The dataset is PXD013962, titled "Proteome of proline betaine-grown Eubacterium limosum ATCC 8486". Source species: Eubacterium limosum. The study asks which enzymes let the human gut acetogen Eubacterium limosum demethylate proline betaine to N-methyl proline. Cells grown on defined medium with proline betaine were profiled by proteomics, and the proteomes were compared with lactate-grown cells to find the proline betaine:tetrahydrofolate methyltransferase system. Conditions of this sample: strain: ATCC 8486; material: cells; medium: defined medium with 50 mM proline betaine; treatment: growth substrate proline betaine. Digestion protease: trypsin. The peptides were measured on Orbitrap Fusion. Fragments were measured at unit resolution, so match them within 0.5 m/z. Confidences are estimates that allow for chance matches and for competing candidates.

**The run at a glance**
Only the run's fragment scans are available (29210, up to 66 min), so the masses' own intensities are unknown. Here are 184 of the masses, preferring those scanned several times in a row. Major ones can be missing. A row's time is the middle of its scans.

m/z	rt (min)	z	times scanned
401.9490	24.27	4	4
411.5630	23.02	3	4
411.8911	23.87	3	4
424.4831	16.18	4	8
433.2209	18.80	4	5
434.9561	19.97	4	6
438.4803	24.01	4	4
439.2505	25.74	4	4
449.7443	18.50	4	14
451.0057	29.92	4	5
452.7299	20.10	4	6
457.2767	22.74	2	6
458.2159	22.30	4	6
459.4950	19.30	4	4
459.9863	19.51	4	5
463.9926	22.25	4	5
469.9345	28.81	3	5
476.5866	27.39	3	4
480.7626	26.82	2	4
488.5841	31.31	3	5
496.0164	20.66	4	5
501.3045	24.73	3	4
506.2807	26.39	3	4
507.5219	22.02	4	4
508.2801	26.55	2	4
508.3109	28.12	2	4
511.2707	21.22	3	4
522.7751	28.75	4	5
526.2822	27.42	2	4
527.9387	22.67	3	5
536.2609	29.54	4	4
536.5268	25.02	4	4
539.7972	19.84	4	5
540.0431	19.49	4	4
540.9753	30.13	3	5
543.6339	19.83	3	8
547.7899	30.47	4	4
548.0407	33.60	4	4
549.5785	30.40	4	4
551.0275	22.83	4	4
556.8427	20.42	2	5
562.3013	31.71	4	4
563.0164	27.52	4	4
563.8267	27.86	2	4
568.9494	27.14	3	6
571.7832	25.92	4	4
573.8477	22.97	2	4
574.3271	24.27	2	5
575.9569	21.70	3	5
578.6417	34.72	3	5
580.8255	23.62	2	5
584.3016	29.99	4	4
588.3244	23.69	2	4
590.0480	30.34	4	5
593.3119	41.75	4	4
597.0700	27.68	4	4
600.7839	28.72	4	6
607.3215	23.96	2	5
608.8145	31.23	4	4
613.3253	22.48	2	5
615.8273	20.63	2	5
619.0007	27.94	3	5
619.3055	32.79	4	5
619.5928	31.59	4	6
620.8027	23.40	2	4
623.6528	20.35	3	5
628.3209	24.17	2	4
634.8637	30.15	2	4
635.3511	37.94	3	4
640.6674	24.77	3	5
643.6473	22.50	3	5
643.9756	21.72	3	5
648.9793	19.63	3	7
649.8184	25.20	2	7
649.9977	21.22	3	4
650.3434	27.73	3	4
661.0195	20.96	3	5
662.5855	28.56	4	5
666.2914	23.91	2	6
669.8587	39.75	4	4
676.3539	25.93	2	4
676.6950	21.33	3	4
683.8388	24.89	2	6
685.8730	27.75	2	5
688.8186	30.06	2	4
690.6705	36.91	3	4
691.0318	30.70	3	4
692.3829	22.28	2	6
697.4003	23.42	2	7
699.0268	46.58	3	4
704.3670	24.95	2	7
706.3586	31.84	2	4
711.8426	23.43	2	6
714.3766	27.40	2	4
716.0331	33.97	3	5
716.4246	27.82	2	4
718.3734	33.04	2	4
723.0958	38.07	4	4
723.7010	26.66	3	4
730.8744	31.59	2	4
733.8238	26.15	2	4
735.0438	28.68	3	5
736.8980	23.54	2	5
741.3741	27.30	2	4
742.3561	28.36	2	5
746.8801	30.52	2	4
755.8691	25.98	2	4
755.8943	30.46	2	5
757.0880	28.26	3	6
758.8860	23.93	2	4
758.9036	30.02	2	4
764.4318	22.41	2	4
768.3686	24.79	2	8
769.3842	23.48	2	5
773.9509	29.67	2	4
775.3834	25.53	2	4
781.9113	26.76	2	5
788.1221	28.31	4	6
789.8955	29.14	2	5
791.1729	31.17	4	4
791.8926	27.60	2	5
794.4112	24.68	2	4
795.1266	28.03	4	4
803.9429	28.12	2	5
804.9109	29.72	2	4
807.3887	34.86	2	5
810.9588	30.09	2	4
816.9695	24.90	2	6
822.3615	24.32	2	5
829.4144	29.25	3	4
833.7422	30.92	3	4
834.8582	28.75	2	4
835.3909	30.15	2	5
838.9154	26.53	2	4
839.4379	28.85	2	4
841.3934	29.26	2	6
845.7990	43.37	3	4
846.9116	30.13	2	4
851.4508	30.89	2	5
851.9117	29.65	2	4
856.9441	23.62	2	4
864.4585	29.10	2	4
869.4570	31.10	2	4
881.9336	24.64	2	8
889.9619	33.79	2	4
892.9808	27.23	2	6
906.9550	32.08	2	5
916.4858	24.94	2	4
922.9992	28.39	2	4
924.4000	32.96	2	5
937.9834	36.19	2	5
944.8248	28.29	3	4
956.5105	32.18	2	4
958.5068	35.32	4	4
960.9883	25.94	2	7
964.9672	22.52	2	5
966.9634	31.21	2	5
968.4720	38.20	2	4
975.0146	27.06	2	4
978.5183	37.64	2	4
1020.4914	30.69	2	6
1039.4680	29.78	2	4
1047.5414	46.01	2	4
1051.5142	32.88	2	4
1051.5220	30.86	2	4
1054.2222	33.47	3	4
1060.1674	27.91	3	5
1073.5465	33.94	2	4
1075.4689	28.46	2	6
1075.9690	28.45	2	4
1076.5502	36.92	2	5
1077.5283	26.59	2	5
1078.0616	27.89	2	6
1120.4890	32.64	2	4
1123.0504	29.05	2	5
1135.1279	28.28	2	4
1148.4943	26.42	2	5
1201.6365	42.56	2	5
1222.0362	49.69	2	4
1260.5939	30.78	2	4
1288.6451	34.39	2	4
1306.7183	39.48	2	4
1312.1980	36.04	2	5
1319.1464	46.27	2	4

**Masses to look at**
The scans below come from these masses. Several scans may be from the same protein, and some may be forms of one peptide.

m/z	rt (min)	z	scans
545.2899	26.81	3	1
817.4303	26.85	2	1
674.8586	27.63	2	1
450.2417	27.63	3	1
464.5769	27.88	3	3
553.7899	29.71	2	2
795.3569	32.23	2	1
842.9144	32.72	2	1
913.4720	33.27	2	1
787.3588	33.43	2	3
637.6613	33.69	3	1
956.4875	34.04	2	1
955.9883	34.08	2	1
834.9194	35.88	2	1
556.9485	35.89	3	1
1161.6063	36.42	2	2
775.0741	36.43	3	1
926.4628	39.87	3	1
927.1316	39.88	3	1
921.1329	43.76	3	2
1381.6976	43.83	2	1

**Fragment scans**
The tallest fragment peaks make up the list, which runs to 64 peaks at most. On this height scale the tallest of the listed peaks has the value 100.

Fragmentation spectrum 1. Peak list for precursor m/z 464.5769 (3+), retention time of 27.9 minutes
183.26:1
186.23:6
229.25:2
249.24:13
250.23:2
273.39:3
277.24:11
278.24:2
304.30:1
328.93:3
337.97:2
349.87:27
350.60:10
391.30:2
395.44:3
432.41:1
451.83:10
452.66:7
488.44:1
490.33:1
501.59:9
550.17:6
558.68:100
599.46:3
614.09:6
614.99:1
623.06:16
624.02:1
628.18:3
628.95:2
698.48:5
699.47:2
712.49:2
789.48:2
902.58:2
Fragment ions: y4(2+) 273.39; y6 789.48; y6(2+) 395.44; y7 902.58; y7(2+) 451.83; y8(2+) 501.59; y9(2+) 558.68; y10(2+) 623.06; b2 277.24; b3 391.30; y10-18(2+) 614.09; b6-18(2+) 350.60; a2 249.24
Possible identities:
1. FENVLDEIKER, 0.99

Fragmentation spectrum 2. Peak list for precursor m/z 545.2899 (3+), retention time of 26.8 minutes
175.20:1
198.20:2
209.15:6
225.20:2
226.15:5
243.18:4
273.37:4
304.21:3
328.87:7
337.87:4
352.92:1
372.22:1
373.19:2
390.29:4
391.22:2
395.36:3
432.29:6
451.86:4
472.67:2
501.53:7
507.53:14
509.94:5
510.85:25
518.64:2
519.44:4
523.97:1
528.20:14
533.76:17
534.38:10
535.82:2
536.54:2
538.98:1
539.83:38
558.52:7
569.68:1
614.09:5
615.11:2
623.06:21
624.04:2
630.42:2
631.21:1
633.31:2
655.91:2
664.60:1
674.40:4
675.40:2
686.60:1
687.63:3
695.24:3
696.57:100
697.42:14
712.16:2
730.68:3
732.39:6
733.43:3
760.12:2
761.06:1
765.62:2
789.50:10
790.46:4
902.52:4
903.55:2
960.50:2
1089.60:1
Relative to scan 1, this peptide measures about 242.14 Da heavier. Shared peaks include scan 1's y4(2+), y6, y6(2+), y7, y7(2+), y9(2+) and y10(2+).
Fragment ions: y2 304.21; y3 432.29; y4(2+) 273.37; y5 674.40; y5(2+) 337.87; y6 789.50; y6(2+) 395.36; y7 902.52; y7(2+) 451.86; y9(2+) 558.52; y10(2+) 623.06; y11(2+) 696.57; y12(3+) 507.53; b2 243.18; b3 390.29; b6 732.39; b8 960.50; y4-17 528.20; b2-17 226.15; b3-17 373.19; y5 isotope 675.40; b6 isotope 733.43; y6 isotope 790.46; y7 isotope 903.55
Possible identities:
1. NKFENVLDEIKER, 0.99

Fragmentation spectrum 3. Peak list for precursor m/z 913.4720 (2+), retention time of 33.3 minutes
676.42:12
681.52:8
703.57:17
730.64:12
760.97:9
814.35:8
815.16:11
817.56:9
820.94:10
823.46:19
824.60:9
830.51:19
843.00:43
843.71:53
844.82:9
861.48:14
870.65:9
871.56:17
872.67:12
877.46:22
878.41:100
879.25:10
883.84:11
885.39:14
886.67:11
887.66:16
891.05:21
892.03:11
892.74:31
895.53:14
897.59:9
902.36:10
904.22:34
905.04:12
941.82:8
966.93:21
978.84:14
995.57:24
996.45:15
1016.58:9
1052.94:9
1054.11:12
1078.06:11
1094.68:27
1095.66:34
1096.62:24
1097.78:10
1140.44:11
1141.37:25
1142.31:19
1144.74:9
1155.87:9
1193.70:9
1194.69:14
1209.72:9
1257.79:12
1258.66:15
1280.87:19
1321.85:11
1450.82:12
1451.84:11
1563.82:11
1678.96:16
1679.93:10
Fragment ions: y7 830.51; b5 676.42; b6 823.46; b8 995.57; b9 1094.68; b10 1193.70; b11 1321.85; b12 1450.82; b13 1563.82; b14 1678.96; parent-18(2+) 904.22; b6 isotope 824.60; b8 isotope 996.45; b12 isotope 1451.84; b14 isotope 1679.93
Possible identities:
1. RFIQMFGDVVQEIDK with an M+1 precursor, 0.99

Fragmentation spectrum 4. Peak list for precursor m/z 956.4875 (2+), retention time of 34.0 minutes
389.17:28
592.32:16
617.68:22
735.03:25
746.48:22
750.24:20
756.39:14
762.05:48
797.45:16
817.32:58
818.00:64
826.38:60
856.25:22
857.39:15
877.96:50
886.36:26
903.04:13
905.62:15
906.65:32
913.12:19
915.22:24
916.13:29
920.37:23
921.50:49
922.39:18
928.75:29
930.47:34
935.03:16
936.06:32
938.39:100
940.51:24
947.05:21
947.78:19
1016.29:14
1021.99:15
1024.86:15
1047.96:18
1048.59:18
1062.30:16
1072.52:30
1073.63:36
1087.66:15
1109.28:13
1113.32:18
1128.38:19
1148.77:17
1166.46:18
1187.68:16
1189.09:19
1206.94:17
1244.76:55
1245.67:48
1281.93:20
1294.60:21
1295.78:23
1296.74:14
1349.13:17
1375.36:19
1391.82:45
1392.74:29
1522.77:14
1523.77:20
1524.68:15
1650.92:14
Fragment ions: y6 746.48; y9 1072.52; y10 1187.68; y11 1244.76; y12 1391.82; y13(2+) 762.05; b8 938.39; b11 1294.60; b8-18 920.37; y3 or b3 389.17; y14(2+) or b14(2+) 826.38; y13 or b13 1522.77; y14 or b14 1650.92; parent-18(2+) 947.05; y11 isotope 1245.67; y12 isotope 1392.74
Possible identities:
1. FIQMFGDVVQEIDKNK with an M+1 precursor, 0.99

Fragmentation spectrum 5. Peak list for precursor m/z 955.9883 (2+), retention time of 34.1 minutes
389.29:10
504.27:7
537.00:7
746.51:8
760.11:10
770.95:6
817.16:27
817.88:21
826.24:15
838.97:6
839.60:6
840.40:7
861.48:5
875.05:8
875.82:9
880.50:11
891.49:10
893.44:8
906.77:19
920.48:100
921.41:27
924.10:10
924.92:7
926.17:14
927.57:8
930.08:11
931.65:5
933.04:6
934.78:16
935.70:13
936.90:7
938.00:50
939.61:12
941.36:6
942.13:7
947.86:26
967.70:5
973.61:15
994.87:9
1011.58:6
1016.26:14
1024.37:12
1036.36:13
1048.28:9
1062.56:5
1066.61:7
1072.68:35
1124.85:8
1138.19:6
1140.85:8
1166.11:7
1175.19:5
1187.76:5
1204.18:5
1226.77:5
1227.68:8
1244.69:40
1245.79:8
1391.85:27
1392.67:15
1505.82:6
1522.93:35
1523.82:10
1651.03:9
Fragment ions: y4 504.27; y6 746.51; y8 973.61; y9 1072.68; y9(2+) 537.00; y10 1187.76; y11 1244.69; y12 1391.85; y13 1522.93; b7 839.60; y11-18 1226.77; y11-17 1227.68; b8-18 920.48; y3 or b3 389.29; y14-18(2+) or b14-18(2+) 817.16; y14(2+) or b14(2+) 826.24; y14 or b14 1651.03; parent-17(2+) 947.86; b8-18 isotope 921.41; y11 isotope 1245.79; y12 isotope 1392.67; y13 isotope 1523.82
Possible identities:
1. FIQMFGDVVQEIDKNK, 0.99

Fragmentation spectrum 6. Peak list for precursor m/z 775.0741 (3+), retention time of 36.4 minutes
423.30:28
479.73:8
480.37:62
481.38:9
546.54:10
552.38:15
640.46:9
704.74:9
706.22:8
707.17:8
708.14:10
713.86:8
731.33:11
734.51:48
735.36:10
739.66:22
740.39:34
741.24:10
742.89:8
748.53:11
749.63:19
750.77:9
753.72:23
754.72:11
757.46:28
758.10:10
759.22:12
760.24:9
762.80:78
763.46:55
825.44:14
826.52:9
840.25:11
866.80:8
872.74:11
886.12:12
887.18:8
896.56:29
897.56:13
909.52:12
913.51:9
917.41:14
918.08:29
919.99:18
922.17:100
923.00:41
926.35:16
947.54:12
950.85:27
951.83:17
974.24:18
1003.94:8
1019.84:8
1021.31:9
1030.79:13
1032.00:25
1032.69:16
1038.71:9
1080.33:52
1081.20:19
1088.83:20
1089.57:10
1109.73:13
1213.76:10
Fragment ions: y3 423.30; y4 552.38; y6 825.44; y7 896.56; y10 1213.76; y16(2+) 922.17; b5 480.37; b9 909.52; b11 1109.73; b14(2+) 713.86; b15(2+) 749.63; b17(2+) 886.12; b19(2+) 1032.00; b20(2+) 1088.83; b11-18(2+) 546.54; b13-18(2+) 640.46; b15-18(2+) 740.39; a8 734.51; b5 isotope 481.38; y7 isotope 897.56
Possible identities:
1. IGLPVPQGFTVSTEAC[+57.0215]IEYLK with an M+1 precursor, 0.90

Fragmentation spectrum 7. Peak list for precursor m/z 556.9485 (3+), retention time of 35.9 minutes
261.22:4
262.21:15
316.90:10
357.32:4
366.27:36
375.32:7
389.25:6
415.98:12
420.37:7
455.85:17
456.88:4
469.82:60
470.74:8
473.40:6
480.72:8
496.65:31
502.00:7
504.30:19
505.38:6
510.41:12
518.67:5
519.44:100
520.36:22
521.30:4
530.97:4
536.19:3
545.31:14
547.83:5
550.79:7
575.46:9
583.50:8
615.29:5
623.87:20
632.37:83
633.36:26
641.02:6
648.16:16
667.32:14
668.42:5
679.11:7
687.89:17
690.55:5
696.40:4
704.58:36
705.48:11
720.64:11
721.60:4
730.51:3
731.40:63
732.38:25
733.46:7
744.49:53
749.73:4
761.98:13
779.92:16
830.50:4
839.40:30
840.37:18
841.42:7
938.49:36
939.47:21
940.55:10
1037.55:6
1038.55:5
Against scan 5, this peptide measures about 242.14 Da lighter. The peaks in common include that scan's b7. Shifted by that mass, divided by the ion's charge: that scan's y4 to 262.21 (y2 here), y6 to 504.30 (y4 here), y8 to 731.40 (y6 here), y9 to 830.50 (y7 here), y9(2+) to 415.98 (y7(2+) here).
Fragment ions: y2 262.21; y3 375.32; y4 504.30; y5 632.37; y5(2+) 316.90; y6 731.40; y6(2+) 366.27; y7 830.50; y7(2+) 415.98; y8(2+) 473.40; y9(2+) 502.00; y10(2+) 575.46; y11(2+) 641.02; b2 261.22; b3 389.25; b5 667.32; b7 839.40; b7(2+) 420.37; b8 938.49; b8(2+) 469.82; b9 1037.55; b9(2+) 519.44; b10(2+) 583.50; b11(2+) 648.16; b12(2+) 704.58; y5-17 615.29; b9-18(2+) 510.41; y4 isotope 505.38; y5 isotope 633.36; b5 isotope 668.42; y6 isotope 732.38; b7 isotope 840.37; b8 isotope 939.47; b9 isotope 1038.55
Possible identities:
1. FIQMFGDVVQEIDK, 0.99

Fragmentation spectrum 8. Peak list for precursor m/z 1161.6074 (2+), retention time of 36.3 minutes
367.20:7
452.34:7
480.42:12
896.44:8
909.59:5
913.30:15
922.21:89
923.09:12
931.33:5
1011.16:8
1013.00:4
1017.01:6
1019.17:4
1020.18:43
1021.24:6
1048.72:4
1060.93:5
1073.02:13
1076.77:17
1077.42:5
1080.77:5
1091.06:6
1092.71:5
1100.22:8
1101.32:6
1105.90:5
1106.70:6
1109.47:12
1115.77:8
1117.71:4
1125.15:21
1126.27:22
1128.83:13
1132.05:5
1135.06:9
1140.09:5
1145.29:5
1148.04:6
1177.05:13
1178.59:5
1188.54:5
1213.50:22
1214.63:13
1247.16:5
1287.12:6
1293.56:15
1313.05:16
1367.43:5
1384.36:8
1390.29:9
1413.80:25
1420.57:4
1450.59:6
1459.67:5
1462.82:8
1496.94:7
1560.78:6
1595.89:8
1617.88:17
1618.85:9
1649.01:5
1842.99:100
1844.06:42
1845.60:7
Fragment ions: y7 896.44; y10 1213.50; y12 1413.80; y13 1560.78; y14 1617.88; y16 1842.99; y16(2+) 922.21; y18(2+) 1020.18; y19(2+) 1076.77; b5 480.42; b9 909.59; y16-18(2+) 913.30; y18-18(2+) 1011.16; b11-17 1092.71; a5 452.34; y9-17 or b11 1109.47; y10 isotope 1214.63; y14 isotope 1618.85; y16 isotope 1844.06
Possible identities:
1. IGLPVPQGFTVSTEAC[+57.0215]IEYLK, 0.99

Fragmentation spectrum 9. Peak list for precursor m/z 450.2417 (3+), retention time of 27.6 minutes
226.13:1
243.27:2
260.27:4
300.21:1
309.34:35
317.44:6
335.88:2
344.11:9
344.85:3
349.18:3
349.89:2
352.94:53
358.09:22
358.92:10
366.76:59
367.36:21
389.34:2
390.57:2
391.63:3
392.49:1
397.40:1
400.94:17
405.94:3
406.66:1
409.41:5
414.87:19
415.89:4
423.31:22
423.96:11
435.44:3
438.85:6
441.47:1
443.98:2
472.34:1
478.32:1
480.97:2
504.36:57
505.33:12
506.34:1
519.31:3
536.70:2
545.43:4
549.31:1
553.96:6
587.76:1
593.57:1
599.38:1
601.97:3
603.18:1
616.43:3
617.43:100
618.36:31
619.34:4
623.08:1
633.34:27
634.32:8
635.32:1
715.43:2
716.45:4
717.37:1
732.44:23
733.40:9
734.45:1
Relative to scan 2, this peptide measures about 285.14 Da lighter. The peaks in common include scan 2's b6. Shifted by that mass, divided by the ion's charge: scan 2's y5 to 389.34 (y3 here), y6 to 504.36 (y4 here), y7 to 617.43 (y5 here), y7(2+) to 309.34 (y5(2+) here), y11(2+) to 553.96 (y9(2+) here).
Fragment ions: y3 389.34; y4 504.36; y5 617.43; y5(2+) 309.34; y6 716.45; y9(2+) 553.96; b4 519.31; b5 633.34; b5(2+) 317.44; b6 732.44; b6(2+) 366.76; b7(2+) 423.31; b10(2+) 601.97; y4 isotope 505.33; y5 isotope 618.36; b5 isotope 634.32; y6 isotope 717.37; b6 isotope 733.40
Possible identities:
1. NKFENVLDEIK, 0.99

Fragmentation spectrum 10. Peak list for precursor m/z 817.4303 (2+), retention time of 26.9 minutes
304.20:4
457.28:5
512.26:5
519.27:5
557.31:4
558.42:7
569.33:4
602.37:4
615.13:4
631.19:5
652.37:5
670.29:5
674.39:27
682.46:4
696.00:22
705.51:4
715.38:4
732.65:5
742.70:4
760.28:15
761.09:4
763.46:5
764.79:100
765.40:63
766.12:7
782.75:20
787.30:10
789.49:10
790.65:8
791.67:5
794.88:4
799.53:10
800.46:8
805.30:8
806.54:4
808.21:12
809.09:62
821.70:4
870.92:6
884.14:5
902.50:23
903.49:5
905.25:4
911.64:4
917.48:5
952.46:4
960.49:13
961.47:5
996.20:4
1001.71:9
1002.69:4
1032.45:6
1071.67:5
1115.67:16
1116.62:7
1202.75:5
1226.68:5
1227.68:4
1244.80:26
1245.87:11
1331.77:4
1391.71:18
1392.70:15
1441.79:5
Same neutral mass as scan 2, at another charge and at about the same time. Shared peaks include that scan's b8, y2, y5, y6, y7 and y9(2+).
Fragment ions: y2 304.20; y5 674.39; y6 789.49; y7 902.50; y8 1001.71; y9 1115.67; y9(2+) 558.42; y10 1244.80; y11 1391.71; y12(2+) 760.28; b4 519.27; b8 960.49; b10 1202.75; y10-18 1226.68; b6-17 715.38; b9-18 1071.67; b12-18 1441.79; parent-18(2+) 808.21; y7 isotope 903.49; b8 isotope 961.47; y8 isotope 1002.69; y9 isotope 1116.62; y10 isotope 1245.87; y11 isotope 1392.70
Possible identities:
1. NKFENVLDEIKER, 0.99

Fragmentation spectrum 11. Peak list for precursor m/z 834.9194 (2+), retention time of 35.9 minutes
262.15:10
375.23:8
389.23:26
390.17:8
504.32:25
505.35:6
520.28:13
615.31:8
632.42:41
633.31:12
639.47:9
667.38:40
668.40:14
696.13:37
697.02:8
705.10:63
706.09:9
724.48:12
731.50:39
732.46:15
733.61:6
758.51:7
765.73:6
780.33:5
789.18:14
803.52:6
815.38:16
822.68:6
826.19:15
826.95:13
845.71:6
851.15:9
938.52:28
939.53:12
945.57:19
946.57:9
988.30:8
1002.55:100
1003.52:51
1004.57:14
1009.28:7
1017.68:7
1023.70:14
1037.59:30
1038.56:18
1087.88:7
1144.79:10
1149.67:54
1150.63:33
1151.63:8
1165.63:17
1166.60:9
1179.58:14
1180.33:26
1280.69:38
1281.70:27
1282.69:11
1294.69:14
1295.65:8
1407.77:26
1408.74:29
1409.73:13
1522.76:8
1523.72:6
The same neutral mass as scan 7, in a different charge state and at about the same time. Recurring here: that scan's b5, b8, b9, y2, y3, y4, y5 and y6.
Fragment ions: y2 262.15; y3 375.23; y4 504.32; y5 632.42; y6 731.50; y8 945.57; y9 1002.55; y10 1149.67; y11 1280.69; y12 1408.74; y12(2+) 705.10; b3 389.23; b4 520.28; b5 667.38; b6 724.48; b8 938.52; b9 1037.59; b10 1165.63; b11 1294.69; b12 1407.77; b13 1522.76; y5-17 615.31; y12-18(2+) 696.13; a5 639.47; parent-18(2+) 826.19; b3 isotope 390.17; y4 isotope 505.35; y5 isotope 633.31; b5 isotope 668.40; y6 isotope 732.46; b8 isotope 939.53; y8 isotope 946.57; y9 isotope 1003.52; b9 isotope 1038.56; y10 isotope 1150.63; b10 isotope 1166.60; y11 isotope 1281.70; b11 isotope 1295.65; y12 isotope 1409.73; b13 isotope 1523.72
Possible identities:
1. FIQMFGDVVQEIDK, 0.99

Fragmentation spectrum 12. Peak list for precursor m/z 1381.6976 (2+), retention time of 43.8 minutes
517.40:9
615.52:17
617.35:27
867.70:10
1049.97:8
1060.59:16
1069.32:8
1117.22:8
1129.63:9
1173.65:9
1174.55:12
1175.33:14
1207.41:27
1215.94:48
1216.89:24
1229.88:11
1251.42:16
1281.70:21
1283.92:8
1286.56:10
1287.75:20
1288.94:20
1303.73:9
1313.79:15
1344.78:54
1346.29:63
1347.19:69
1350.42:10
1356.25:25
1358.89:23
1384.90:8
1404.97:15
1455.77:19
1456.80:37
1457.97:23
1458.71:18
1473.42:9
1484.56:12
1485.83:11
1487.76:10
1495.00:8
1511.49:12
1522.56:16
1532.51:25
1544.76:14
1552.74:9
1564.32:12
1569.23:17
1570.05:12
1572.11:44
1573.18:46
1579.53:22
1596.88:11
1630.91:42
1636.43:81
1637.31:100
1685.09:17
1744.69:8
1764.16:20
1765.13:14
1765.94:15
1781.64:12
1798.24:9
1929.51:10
Fragment ions: y5 517.40; y10 1060.59; y11 1174.55; y12 1287.75; y13 1344.78; y15 1572.11; y16 1685.09; y23(2+) 1215.94; b6 617.35; b11-17 1173.65; b14-18 1456.80; y12 isotope 1288.94; y15 isotope 1573.18
Possible identities:
1. ISMPGMMDTILNLGLNDETVVGLAEK with an M+1 precursor, 0.90

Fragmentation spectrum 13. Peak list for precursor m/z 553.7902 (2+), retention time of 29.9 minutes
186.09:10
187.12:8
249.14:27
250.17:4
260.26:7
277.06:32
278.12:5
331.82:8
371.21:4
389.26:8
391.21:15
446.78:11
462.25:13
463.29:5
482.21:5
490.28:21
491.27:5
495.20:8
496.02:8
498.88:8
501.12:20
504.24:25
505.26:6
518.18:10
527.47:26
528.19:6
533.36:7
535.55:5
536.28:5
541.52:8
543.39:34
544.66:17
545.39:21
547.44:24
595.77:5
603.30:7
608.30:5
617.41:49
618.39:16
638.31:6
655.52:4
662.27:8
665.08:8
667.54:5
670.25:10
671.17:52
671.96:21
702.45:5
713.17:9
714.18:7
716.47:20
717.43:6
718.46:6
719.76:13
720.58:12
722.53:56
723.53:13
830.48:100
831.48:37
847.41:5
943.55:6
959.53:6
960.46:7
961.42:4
Compared with scan 9, the neutral mass is about 242.14 Da lighter. The peaks in common include scan 9's y3, y4, y5 and y6. Shifted by that mass: that scan's b4 to 277.06 (b2 here), b5 to 391.21 (b3 here), b6 to 490.28 (b4 here).
Fragment ions: y2 260.26; y3 389.26; y4 504.24; y5 617.41; y6 716.47; y7 830.48; y8 959.53; b2 277.06; b3 391.21; b4 490.28; b5 603.30; b6 718.46; b7 847.41; b8 960.46; y3-18 371.21; b8-17 943.55; a2 249.14; a4 462.25; parent-18(2+) 544.66; b4 isotope 491.27; y4 isotope 505.26; y5 isotope 618.39; y6 isotope 717.43; y7 isotope 831.48; b8 isotope 961.42
Possible identities:
1. FENVLDEIK, 0.99

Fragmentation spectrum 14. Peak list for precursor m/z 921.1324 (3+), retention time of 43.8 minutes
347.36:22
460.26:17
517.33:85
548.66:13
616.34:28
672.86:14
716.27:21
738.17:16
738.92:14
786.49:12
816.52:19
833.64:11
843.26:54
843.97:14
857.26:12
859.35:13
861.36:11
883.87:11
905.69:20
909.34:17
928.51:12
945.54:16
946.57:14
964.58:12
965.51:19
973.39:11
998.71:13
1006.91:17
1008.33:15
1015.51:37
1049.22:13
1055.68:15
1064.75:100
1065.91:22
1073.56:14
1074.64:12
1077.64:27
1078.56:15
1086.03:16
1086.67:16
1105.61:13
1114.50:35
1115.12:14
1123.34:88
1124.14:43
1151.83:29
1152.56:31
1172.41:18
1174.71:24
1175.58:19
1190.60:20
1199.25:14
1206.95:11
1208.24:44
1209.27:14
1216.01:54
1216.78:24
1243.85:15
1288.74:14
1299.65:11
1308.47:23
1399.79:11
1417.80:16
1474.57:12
Fragment ions: y3 347.36; y4 460.26; y5 517.33; y6 616.34; y8 816.52; y9 945.54; y11 1174.71; y13(2+) 672.86; y15(2+) 786.49; y16(2+) 843.26; y23(2+) 1216.01; b10 1077.64; b11 1190.60; b13 1417.80; b14 1474.57; b14(2+) 738.17; b17(2+) 909.34; b18(2+) 973.39; b21(2+) 1123.34; b22(2+) 1151.83; b23(2+) 1208.24; b24(2+) 1243.85; b25(2+) 1308.47; y9-17 928.51; b20-18(2+) 1064.75; b23-18(2+) 1199.25; b9 or b18-18(2+) 964.58; b10 isotope 1078.56; y11 isotope 1175.58
Possible identities:
1. ISMPGMMDTILNLGLNDETVVGLAEK, 0.99

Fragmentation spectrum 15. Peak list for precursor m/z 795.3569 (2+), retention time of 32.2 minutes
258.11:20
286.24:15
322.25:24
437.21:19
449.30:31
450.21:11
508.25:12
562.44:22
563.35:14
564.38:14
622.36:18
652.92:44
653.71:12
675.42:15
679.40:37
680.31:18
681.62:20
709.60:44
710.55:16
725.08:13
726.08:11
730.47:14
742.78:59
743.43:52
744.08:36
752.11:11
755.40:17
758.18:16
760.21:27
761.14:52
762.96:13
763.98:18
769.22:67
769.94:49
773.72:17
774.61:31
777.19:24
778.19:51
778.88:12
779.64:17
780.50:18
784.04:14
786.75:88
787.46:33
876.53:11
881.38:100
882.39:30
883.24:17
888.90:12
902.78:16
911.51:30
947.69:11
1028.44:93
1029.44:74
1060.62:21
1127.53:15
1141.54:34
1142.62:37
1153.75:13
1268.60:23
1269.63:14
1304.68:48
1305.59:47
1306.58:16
Fragment ions: y2 322.25; y3 437.21; y4 508.25; y5 622.36; y6 679.40; y8 881.38; y9 1028.44; y10 1141.54; y11 1304.68; y11(2+) 652.92; b2 286.24; b3 449.30; b4 562.44; b5 709.60; b7 911.51; b11 1268.60; parent-18(2+) 786.75; b3 isotope 450.21; y6 isotope 680.31; b5 isotope 710.55; y8 isotope 882.39; y9 isotope 1029.44; b11 isotope 1269.63; y11 isotope 1305.59
Possible identities:
1. WVYLFSDGNADM[+15.9949]R, 0.99

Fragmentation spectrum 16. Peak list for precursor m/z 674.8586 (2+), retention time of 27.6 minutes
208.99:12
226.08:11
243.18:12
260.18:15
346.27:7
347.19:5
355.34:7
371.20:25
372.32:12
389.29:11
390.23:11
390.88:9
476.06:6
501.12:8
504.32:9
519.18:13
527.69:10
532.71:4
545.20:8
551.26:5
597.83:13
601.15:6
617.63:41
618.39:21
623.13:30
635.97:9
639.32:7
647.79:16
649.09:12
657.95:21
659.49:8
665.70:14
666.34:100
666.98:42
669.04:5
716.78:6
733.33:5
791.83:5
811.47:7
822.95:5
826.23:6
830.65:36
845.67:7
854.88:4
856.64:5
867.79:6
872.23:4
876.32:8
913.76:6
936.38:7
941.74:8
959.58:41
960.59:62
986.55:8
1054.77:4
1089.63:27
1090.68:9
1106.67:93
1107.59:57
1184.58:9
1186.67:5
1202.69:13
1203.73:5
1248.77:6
The same neutral mass as scan 9, at another charge and at about the same time. Shared peaks include that scan's y3, y4 and y5.
Fragment ions: y2 260.18; y3 389.29; y4 504.32; y5 617.63; y7 830.65; y8 959.58; y9 1106.67; b2 243.18; b7 845.67; b8 960.59; b9 1089.63; b10 1202.69; b2-17 226.08; b10-18 1184.58; parent-18(2+) 666.34; b9 isotope 1090.68; y9 isotope 1107.59; b10 isotope 1203.73
Possible identities:
1. NKFENVLDEIK, 0.99

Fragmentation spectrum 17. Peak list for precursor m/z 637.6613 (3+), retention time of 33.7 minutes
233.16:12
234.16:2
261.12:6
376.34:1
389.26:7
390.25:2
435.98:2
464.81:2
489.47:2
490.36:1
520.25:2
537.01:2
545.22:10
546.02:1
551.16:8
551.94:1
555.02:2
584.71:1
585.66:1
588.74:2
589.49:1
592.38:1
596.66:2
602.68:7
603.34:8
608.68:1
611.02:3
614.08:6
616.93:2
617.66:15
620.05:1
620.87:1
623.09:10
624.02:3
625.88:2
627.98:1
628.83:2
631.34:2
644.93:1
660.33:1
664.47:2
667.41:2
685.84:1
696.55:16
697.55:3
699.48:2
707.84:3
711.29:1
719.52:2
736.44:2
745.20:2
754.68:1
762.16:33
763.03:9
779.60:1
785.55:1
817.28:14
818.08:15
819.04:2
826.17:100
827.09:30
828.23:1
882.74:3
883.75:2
Compared with scan 7, the neutral mass is about 242.14 Da heavier. Shifted by that mass, divided by the ion's charge: that scan's y7(2+) to 537.01 (y9(2+) here), y9(2+) to 623.09 (y11(2+) here), y10(2+) to 696.55 (y12(2+) here).
Fragment ions: y9(2+) 537.01; y11(2+) 623.09; y12(2+) 696.55; a2 233.16; y13(2+) or b13(2+) 762.16; y14(2+) or b14(2+) 826.17
Possible identities:
1. FIQMFGDVVQEIDKNK, 0.99

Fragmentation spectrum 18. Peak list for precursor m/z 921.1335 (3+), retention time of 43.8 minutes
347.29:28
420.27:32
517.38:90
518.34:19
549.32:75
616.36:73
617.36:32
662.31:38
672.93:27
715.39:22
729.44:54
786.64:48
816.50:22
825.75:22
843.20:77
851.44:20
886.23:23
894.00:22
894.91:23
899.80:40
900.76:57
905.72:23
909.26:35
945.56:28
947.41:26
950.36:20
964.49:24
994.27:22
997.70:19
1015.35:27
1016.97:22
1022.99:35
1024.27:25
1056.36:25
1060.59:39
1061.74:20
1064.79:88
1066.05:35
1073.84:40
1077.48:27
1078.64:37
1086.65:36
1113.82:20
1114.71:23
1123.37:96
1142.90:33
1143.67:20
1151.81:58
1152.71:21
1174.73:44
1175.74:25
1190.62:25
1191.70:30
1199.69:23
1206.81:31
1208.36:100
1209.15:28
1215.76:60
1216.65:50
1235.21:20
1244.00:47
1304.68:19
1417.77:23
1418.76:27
The same precursor as scan 14 and at about the same time. The peaks in common include scan 14's y6, y8, y9, y11, y13(2+), y15(2+), y16(2+) and y23(2+).
Fragment ions: y3 347.29; y5 517.38; y6 616.36; y7 715.39; y8 816.50; y9 945.56; y10 1060.59; y11 1174.73; y13(2+) 672.93; y14(2+) 729.44; y15(2+) 786.64; y16(2+) 843.20; y17(2+) 899.80; y18(2+) 950.36; y23(2+) 1215.76; b9 964.49; b10 1077.48; b11 1190.62; b12 1304.68; b13 1417.77; b16(2+) 851.44; b17(2+) 909.26; b19(2+) 1024.27; b20(2+) 1073.84; b21(2+) 1123.37; b22(2+) 1151.81; b23(2+) 1208.36; b24(2+) 1244.00; y5 isotope 518.34; y10 isotope 1061.74; y11 isotope 1175.74
Possible identities:
1. ISMPGMMDTILNLGLNDETVVGLAEK, 0.99

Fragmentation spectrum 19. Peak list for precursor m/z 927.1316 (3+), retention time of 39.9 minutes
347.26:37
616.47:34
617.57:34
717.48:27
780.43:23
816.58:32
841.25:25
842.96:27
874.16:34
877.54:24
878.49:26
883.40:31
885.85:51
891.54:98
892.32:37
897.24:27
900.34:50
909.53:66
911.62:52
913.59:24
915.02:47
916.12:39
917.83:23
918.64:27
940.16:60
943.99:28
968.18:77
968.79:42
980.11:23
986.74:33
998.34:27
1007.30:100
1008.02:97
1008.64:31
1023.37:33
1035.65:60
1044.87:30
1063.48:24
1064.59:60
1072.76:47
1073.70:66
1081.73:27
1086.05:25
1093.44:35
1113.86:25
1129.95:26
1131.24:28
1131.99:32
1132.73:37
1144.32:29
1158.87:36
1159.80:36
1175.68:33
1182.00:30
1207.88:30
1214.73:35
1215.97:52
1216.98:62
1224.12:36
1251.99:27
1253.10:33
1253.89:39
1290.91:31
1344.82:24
Fragment ions: y3 347.26; y6 616.47; y8 816.58; y13 1344.82; y16(2+) 842.96; y19(2+) 1008.02; b10 1093.44; b13(2+) 717.48; b20(2+) 1081.73; b21(2+) 1131.24; b23(2+) 1215.97; b24(2+) 1251.99
Possible identities:
1. ISMPGM[+15.9949]MDTILNLGLNDETVVGLAEK with an M+2 precursor, 0.40
2. ISMPGMM[+15.9949]DTILNLGLNDETVVGLAEK with an M+2 precursor, 0.30
3. ISM[+15.9949]PGMMDTILNLGLNDETVVGLAEK with an M+2 precursor, 0.15
The fragments leave the site open.

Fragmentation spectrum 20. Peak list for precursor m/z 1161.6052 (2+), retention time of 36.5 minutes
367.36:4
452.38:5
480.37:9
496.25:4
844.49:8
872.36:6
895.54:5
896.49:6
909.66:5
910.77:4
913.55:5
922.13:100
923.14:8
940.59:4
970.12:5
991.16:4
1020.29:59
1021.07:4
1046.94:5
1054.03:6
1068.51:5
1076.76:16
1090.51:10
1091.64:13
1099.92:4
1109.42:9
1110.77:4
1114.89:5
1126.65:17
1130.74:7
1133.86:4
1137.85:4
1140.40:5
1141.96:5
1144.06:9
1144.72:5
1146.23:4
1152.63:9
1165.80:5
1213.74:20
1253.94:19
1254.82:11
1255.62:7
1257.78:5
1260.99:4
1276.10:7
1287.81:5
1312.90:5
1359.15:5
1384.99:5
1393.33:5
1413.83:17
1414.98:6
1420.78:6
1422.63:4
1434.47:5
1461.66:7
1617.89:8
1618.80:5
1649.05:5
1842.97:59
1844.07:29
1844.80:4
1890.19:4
Same precursor as scan 8 and at about the same time. Recurring here: scan 8's y7, y10, y12, y14, y16, y16(2+), y18(2+) and y19(2+).
Fragment ions: y7 896.49; y9 1126.65; y10 1213.74; y12 1413.83; y14 1617.89; y16 1842.97; y16(2+) 922.13; y18(2+) 1020.29; y19(2+) 1076.76; b5 480.37; b9 909.66; b11-18 1091.64; a5 452.38; parent-18(2+) 1152.63; y12 isotope 1414.98; y14 isotope 1618.80; y16 isotope 1844.07
Possible identities:
1. IGLPVPQGFTVSTEAC[+57.0215]IEYLK, 0.90

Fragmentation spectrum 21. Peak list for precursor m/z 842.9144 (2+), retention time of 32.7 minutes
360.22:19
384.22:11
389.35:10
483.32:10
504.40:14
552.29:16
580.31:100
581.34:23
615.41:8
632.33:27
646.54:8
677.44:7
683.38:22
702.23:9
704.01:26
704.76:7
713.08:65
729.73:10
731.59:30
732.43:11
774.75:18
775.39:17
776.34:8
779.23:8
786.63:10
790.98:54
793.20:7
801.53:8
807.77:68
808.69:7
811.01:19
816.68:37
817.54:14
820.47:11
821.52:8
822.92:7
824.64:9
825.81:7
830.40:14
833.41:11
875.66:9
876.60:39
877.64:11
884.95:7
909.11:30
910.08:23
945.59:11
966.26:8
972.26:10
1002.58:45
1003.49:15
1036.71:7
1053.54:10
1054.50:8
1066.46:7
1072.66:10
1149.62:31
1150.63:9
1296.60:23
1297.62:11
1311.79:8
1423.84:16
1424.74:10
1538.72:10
Relative to scan 11, the neutral mass is about 15.99 Da heavier. The peaks in common include that scan's b3, y4, y5, y6, y8, y9 and y10. Shifted by that mass: scan 11's b5 to 683.38, b9 to 1053.54, b12 to 1423.84, b13 to 1538.72, y11 to 1296.60.
Fragment ions: y4 504.40; y5 632.33; y6 731.59; y7 830.40; y8 945.59; y9 1002.58; y10 1149.62; y11 1296.60; y12 1424.74; y12(2+) 713.08; b3 389.35; b5 683.38; b9 1053.54; b12 1423.84; b13 1538.72; y5-17 615.41; y12-18(2+) 704.01; b9-17 1036.71; y6 isotope 732.43; y9 isotope 1003.49; b9 isotope 1054.50; y10 isotope 1150.63; y11 isotope 1297.62
Possible identities:
1. FIQM[+15.9949]FGDVVQEIDK, 0.99

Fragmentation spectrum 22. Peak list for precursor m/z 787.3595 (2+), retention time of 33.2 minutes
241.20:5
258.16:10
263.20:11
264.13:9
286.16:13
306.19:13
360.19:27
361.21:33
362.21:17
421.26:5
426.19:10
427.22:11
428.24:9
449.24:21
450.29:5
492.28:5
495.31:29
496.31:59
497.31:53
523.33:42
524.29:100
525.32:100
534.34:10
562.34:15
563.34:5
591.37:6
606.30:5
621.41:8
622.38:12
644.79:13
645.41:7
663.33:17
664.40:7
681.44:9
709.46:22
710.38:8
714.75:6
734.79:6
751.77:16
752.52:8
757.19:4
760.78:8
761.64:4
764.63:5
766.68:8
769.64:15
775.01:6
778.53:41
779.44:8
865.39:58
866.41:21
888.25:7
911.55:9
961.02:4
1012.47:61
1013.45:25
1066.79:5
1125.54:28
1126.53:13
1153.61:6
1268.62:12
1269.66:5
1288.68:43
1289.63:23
Compared with scan 15, the neutral mass is about 15.99 Da lighter. Recurring here: that scan's b2, b3, b4, b5, b7 and b11. Moved by the same mass: scan 15's y2 to 306.19, y4 to 492.28, y5 to 606.30, y6 to 663.33, y8 to 865.39.
Fragment ions: y2 306.19; y4 492.28; y5 606.30; y6 663.33; y8 865.39; y9 1012.47; y10 1125.54; y11 1288.68; y11(2+) 644.79; b2 286.16; b3 449.24; b4 562.34; b5 709.46; b7 911.55; b10 1153.61; b11 1268.62; y6-18 645.41; a2 258.16; a4 534.34; a5 681.44; parent-18(2+) 778.53; b3 isotope 450.29; y6 isotope 664.40; b5 isotope 710.38; y8 isotope 866.41; y9 isotope 1013.45; y10 isotope 1126.53; b11 isotope 1269.66; y11 isotope 1289.63
Possible identities:
1. WVYLFSDGNADMR, 0.99

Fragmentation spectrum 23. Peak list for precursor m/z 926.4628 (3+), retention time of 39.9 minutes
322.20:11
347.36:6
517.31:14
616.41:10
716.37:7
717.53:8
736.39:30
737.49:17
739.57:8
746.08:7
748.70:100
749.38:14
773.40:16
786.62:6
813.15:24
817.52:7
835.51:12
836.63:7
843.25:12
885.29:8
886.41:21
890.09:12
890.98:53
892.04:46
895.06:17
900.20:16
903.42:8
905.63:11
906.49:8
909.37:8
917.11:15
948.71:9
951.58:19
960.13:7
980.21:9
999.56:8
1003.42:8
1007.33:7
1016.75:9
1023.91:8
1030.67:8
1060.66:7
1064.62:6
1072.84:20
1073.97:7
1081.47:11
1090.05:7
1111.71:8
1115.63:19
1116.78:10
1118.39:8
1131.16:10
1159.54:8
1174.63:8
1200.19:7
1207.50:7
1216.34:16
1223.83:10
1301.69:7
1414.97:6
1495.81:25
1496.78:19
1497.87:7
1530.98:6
Against scan 18, this peptide measures about 15.99 Da heavier. The peaks in common include that scan's y3, y5, y6, y10, y11, y15(2+) and y16(2+). Shifted by that mass, divided by the ion's charge: that scan's b9 to 980.21, b17(2+) to 917.11, b20(2+) to 1081.47, b21(2+) to 1131.16, b22(2+) to 1159.54.
Fragment ions: y3 347.36; y5 517.31; y6 616.41; y10 1060.66; y11 1174.63; y15(2+) 786.62; y16(2+) 843.25; y23(2+) 1223.83; b9 980.21; b13(2+) 717.53; b14(2+) 746.08; b17(2+) 917.11; b20(2+) 1081.47; b21(2+) 1131.16; b22(2+) 1159.54; b23(2+) 1216.34; y17-18(2+) or y17-17(2+) 890.98; b20-18(2+) or y20(2+) 1072.84
Possible identities:
1. ISMPGM[+15.9949]MDTILNLGLNDETVVGLAEK, 0.55
2. ISM[+15.9949]PGMMDTILNLGLNDETVVGLAEK, 0.30
3. ISMPGMM[+15.9949]DTILNLGLNDETVVGLAEK, 0.05
The fragments leave the site open.

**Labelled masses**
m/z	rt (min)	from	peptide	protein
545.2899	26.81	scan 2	NKFENVLDEIKER	Pyruvate, phosphate dikinase (A0AAC9QWD3)
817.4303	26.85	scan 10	NKFENVLDEIKER	Pyruvate, phosphate dikinase (A0AAC9QWD3)
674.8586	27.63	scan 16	NKFENVLDEIK	Pyruvate, phosphate dikinase (A0AAC9QWD3)
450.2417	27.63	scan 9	NKFENVLDEIK	Pyruvate, phosphate dikinase (A0AAC9QWD3)
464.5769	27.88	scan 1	FENVLDEIKER	Pyruvate, phosphate dikinase (A0AAC9QWD3)
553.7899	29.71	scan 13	FENVLDEIK	Pyruvate, phosphate dikinase (A0AAC9QWD3)
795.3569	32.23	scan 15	WVYLFSDGNADM[+15.9949]R	Pyruvate, phosphate dikinase (A0AAC9QWD3)
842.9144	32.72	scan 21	FIQM[+15.9949]FGDVVQEIDK	Pyruvate, phosphate dikinase (A0AAC9QWD3)
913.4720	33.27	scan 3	RFIQMFGDVVQEIDK with an M+1 precursor	Pyruvate, phosphate dikinase (A0AAC9QWD3)
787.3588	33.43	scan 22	WVYLFSDGNADMR	Pyruvate, phosphate dikinase (A0AAC9QWD3)
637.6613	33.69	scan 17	FIQMFGDVVQEIDKNK	Pyruvate, phosphate dikinase (A0AAC9QWD3)
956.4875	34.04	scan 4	FIQMFGDVVQEIDKNK with an M+1 precursor	Pyruvate, phosphate dikinase (A0AAC9QWD3)
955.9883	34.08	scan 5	FIQMFGDVVQEIDKNK	Pyruvate, phosphate dikinase (A0AAC9QWD3)
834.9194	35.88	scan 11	FIQMFGDVVQEIDK	Pyruvate, phosphate dikinase (A0AAC9QWD3)
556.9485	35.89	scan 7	FIQMFGDVVQEIDK	Pyruvate, phosphate dikinase (A0AAC9QWD3)
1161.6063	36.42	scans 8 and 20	IGLPVPQGFTVSTEAC[+57.0215]IEYLK	Pyruvate, phosphate dikinase (A0AAC9QWD3)
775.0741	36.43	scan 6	IGLPVPQGFTVSTEAC[+57.0215]IEYLK with an M+1 precursor	Pyruvate, phosphate dikinase (A0AAC9QWD3)
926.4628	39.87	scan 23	ISMPGM[+15.9949]MDTILNLGLNDETVVGLAEK (site uncertain)	Pyruvate, phosphate dikinase (A0AAC9QWD3)
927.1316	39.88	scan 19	ISMPGM[+15.9949]MDTILNLGLNDETVVGLAEK with an M+2 precursor (site uncertain)	Pyruvate, phosphate dikinase (A0AAC9QWD3)
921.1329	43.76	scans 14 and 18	ISMPGMMDTILNLGLNDETVVGLAEK	Pyruvate, phosphate dikinase (A0AAC9QWD3)
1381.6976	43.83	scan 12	ISMPGMMDTILNLGLNDETVVGLAEK with an M+1 precursor	Pyruvate, phosphate dikinase (A0AAC9QWD3)

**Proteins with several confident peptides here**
- Scans 1, 2, 3, 4, 5, 6, 7, 8, 9, 10, 11, 12, 13, 14, 15, 16, 17, 18, 19, 20, 21, 22 and 23: 10 peptides of Pyruvate, phosphate dikinase (B2M23_15665, A0AAC9QWD3). These scans cover residues 5-17, 33-53, 97-122 and 135-162 of its 875 residues.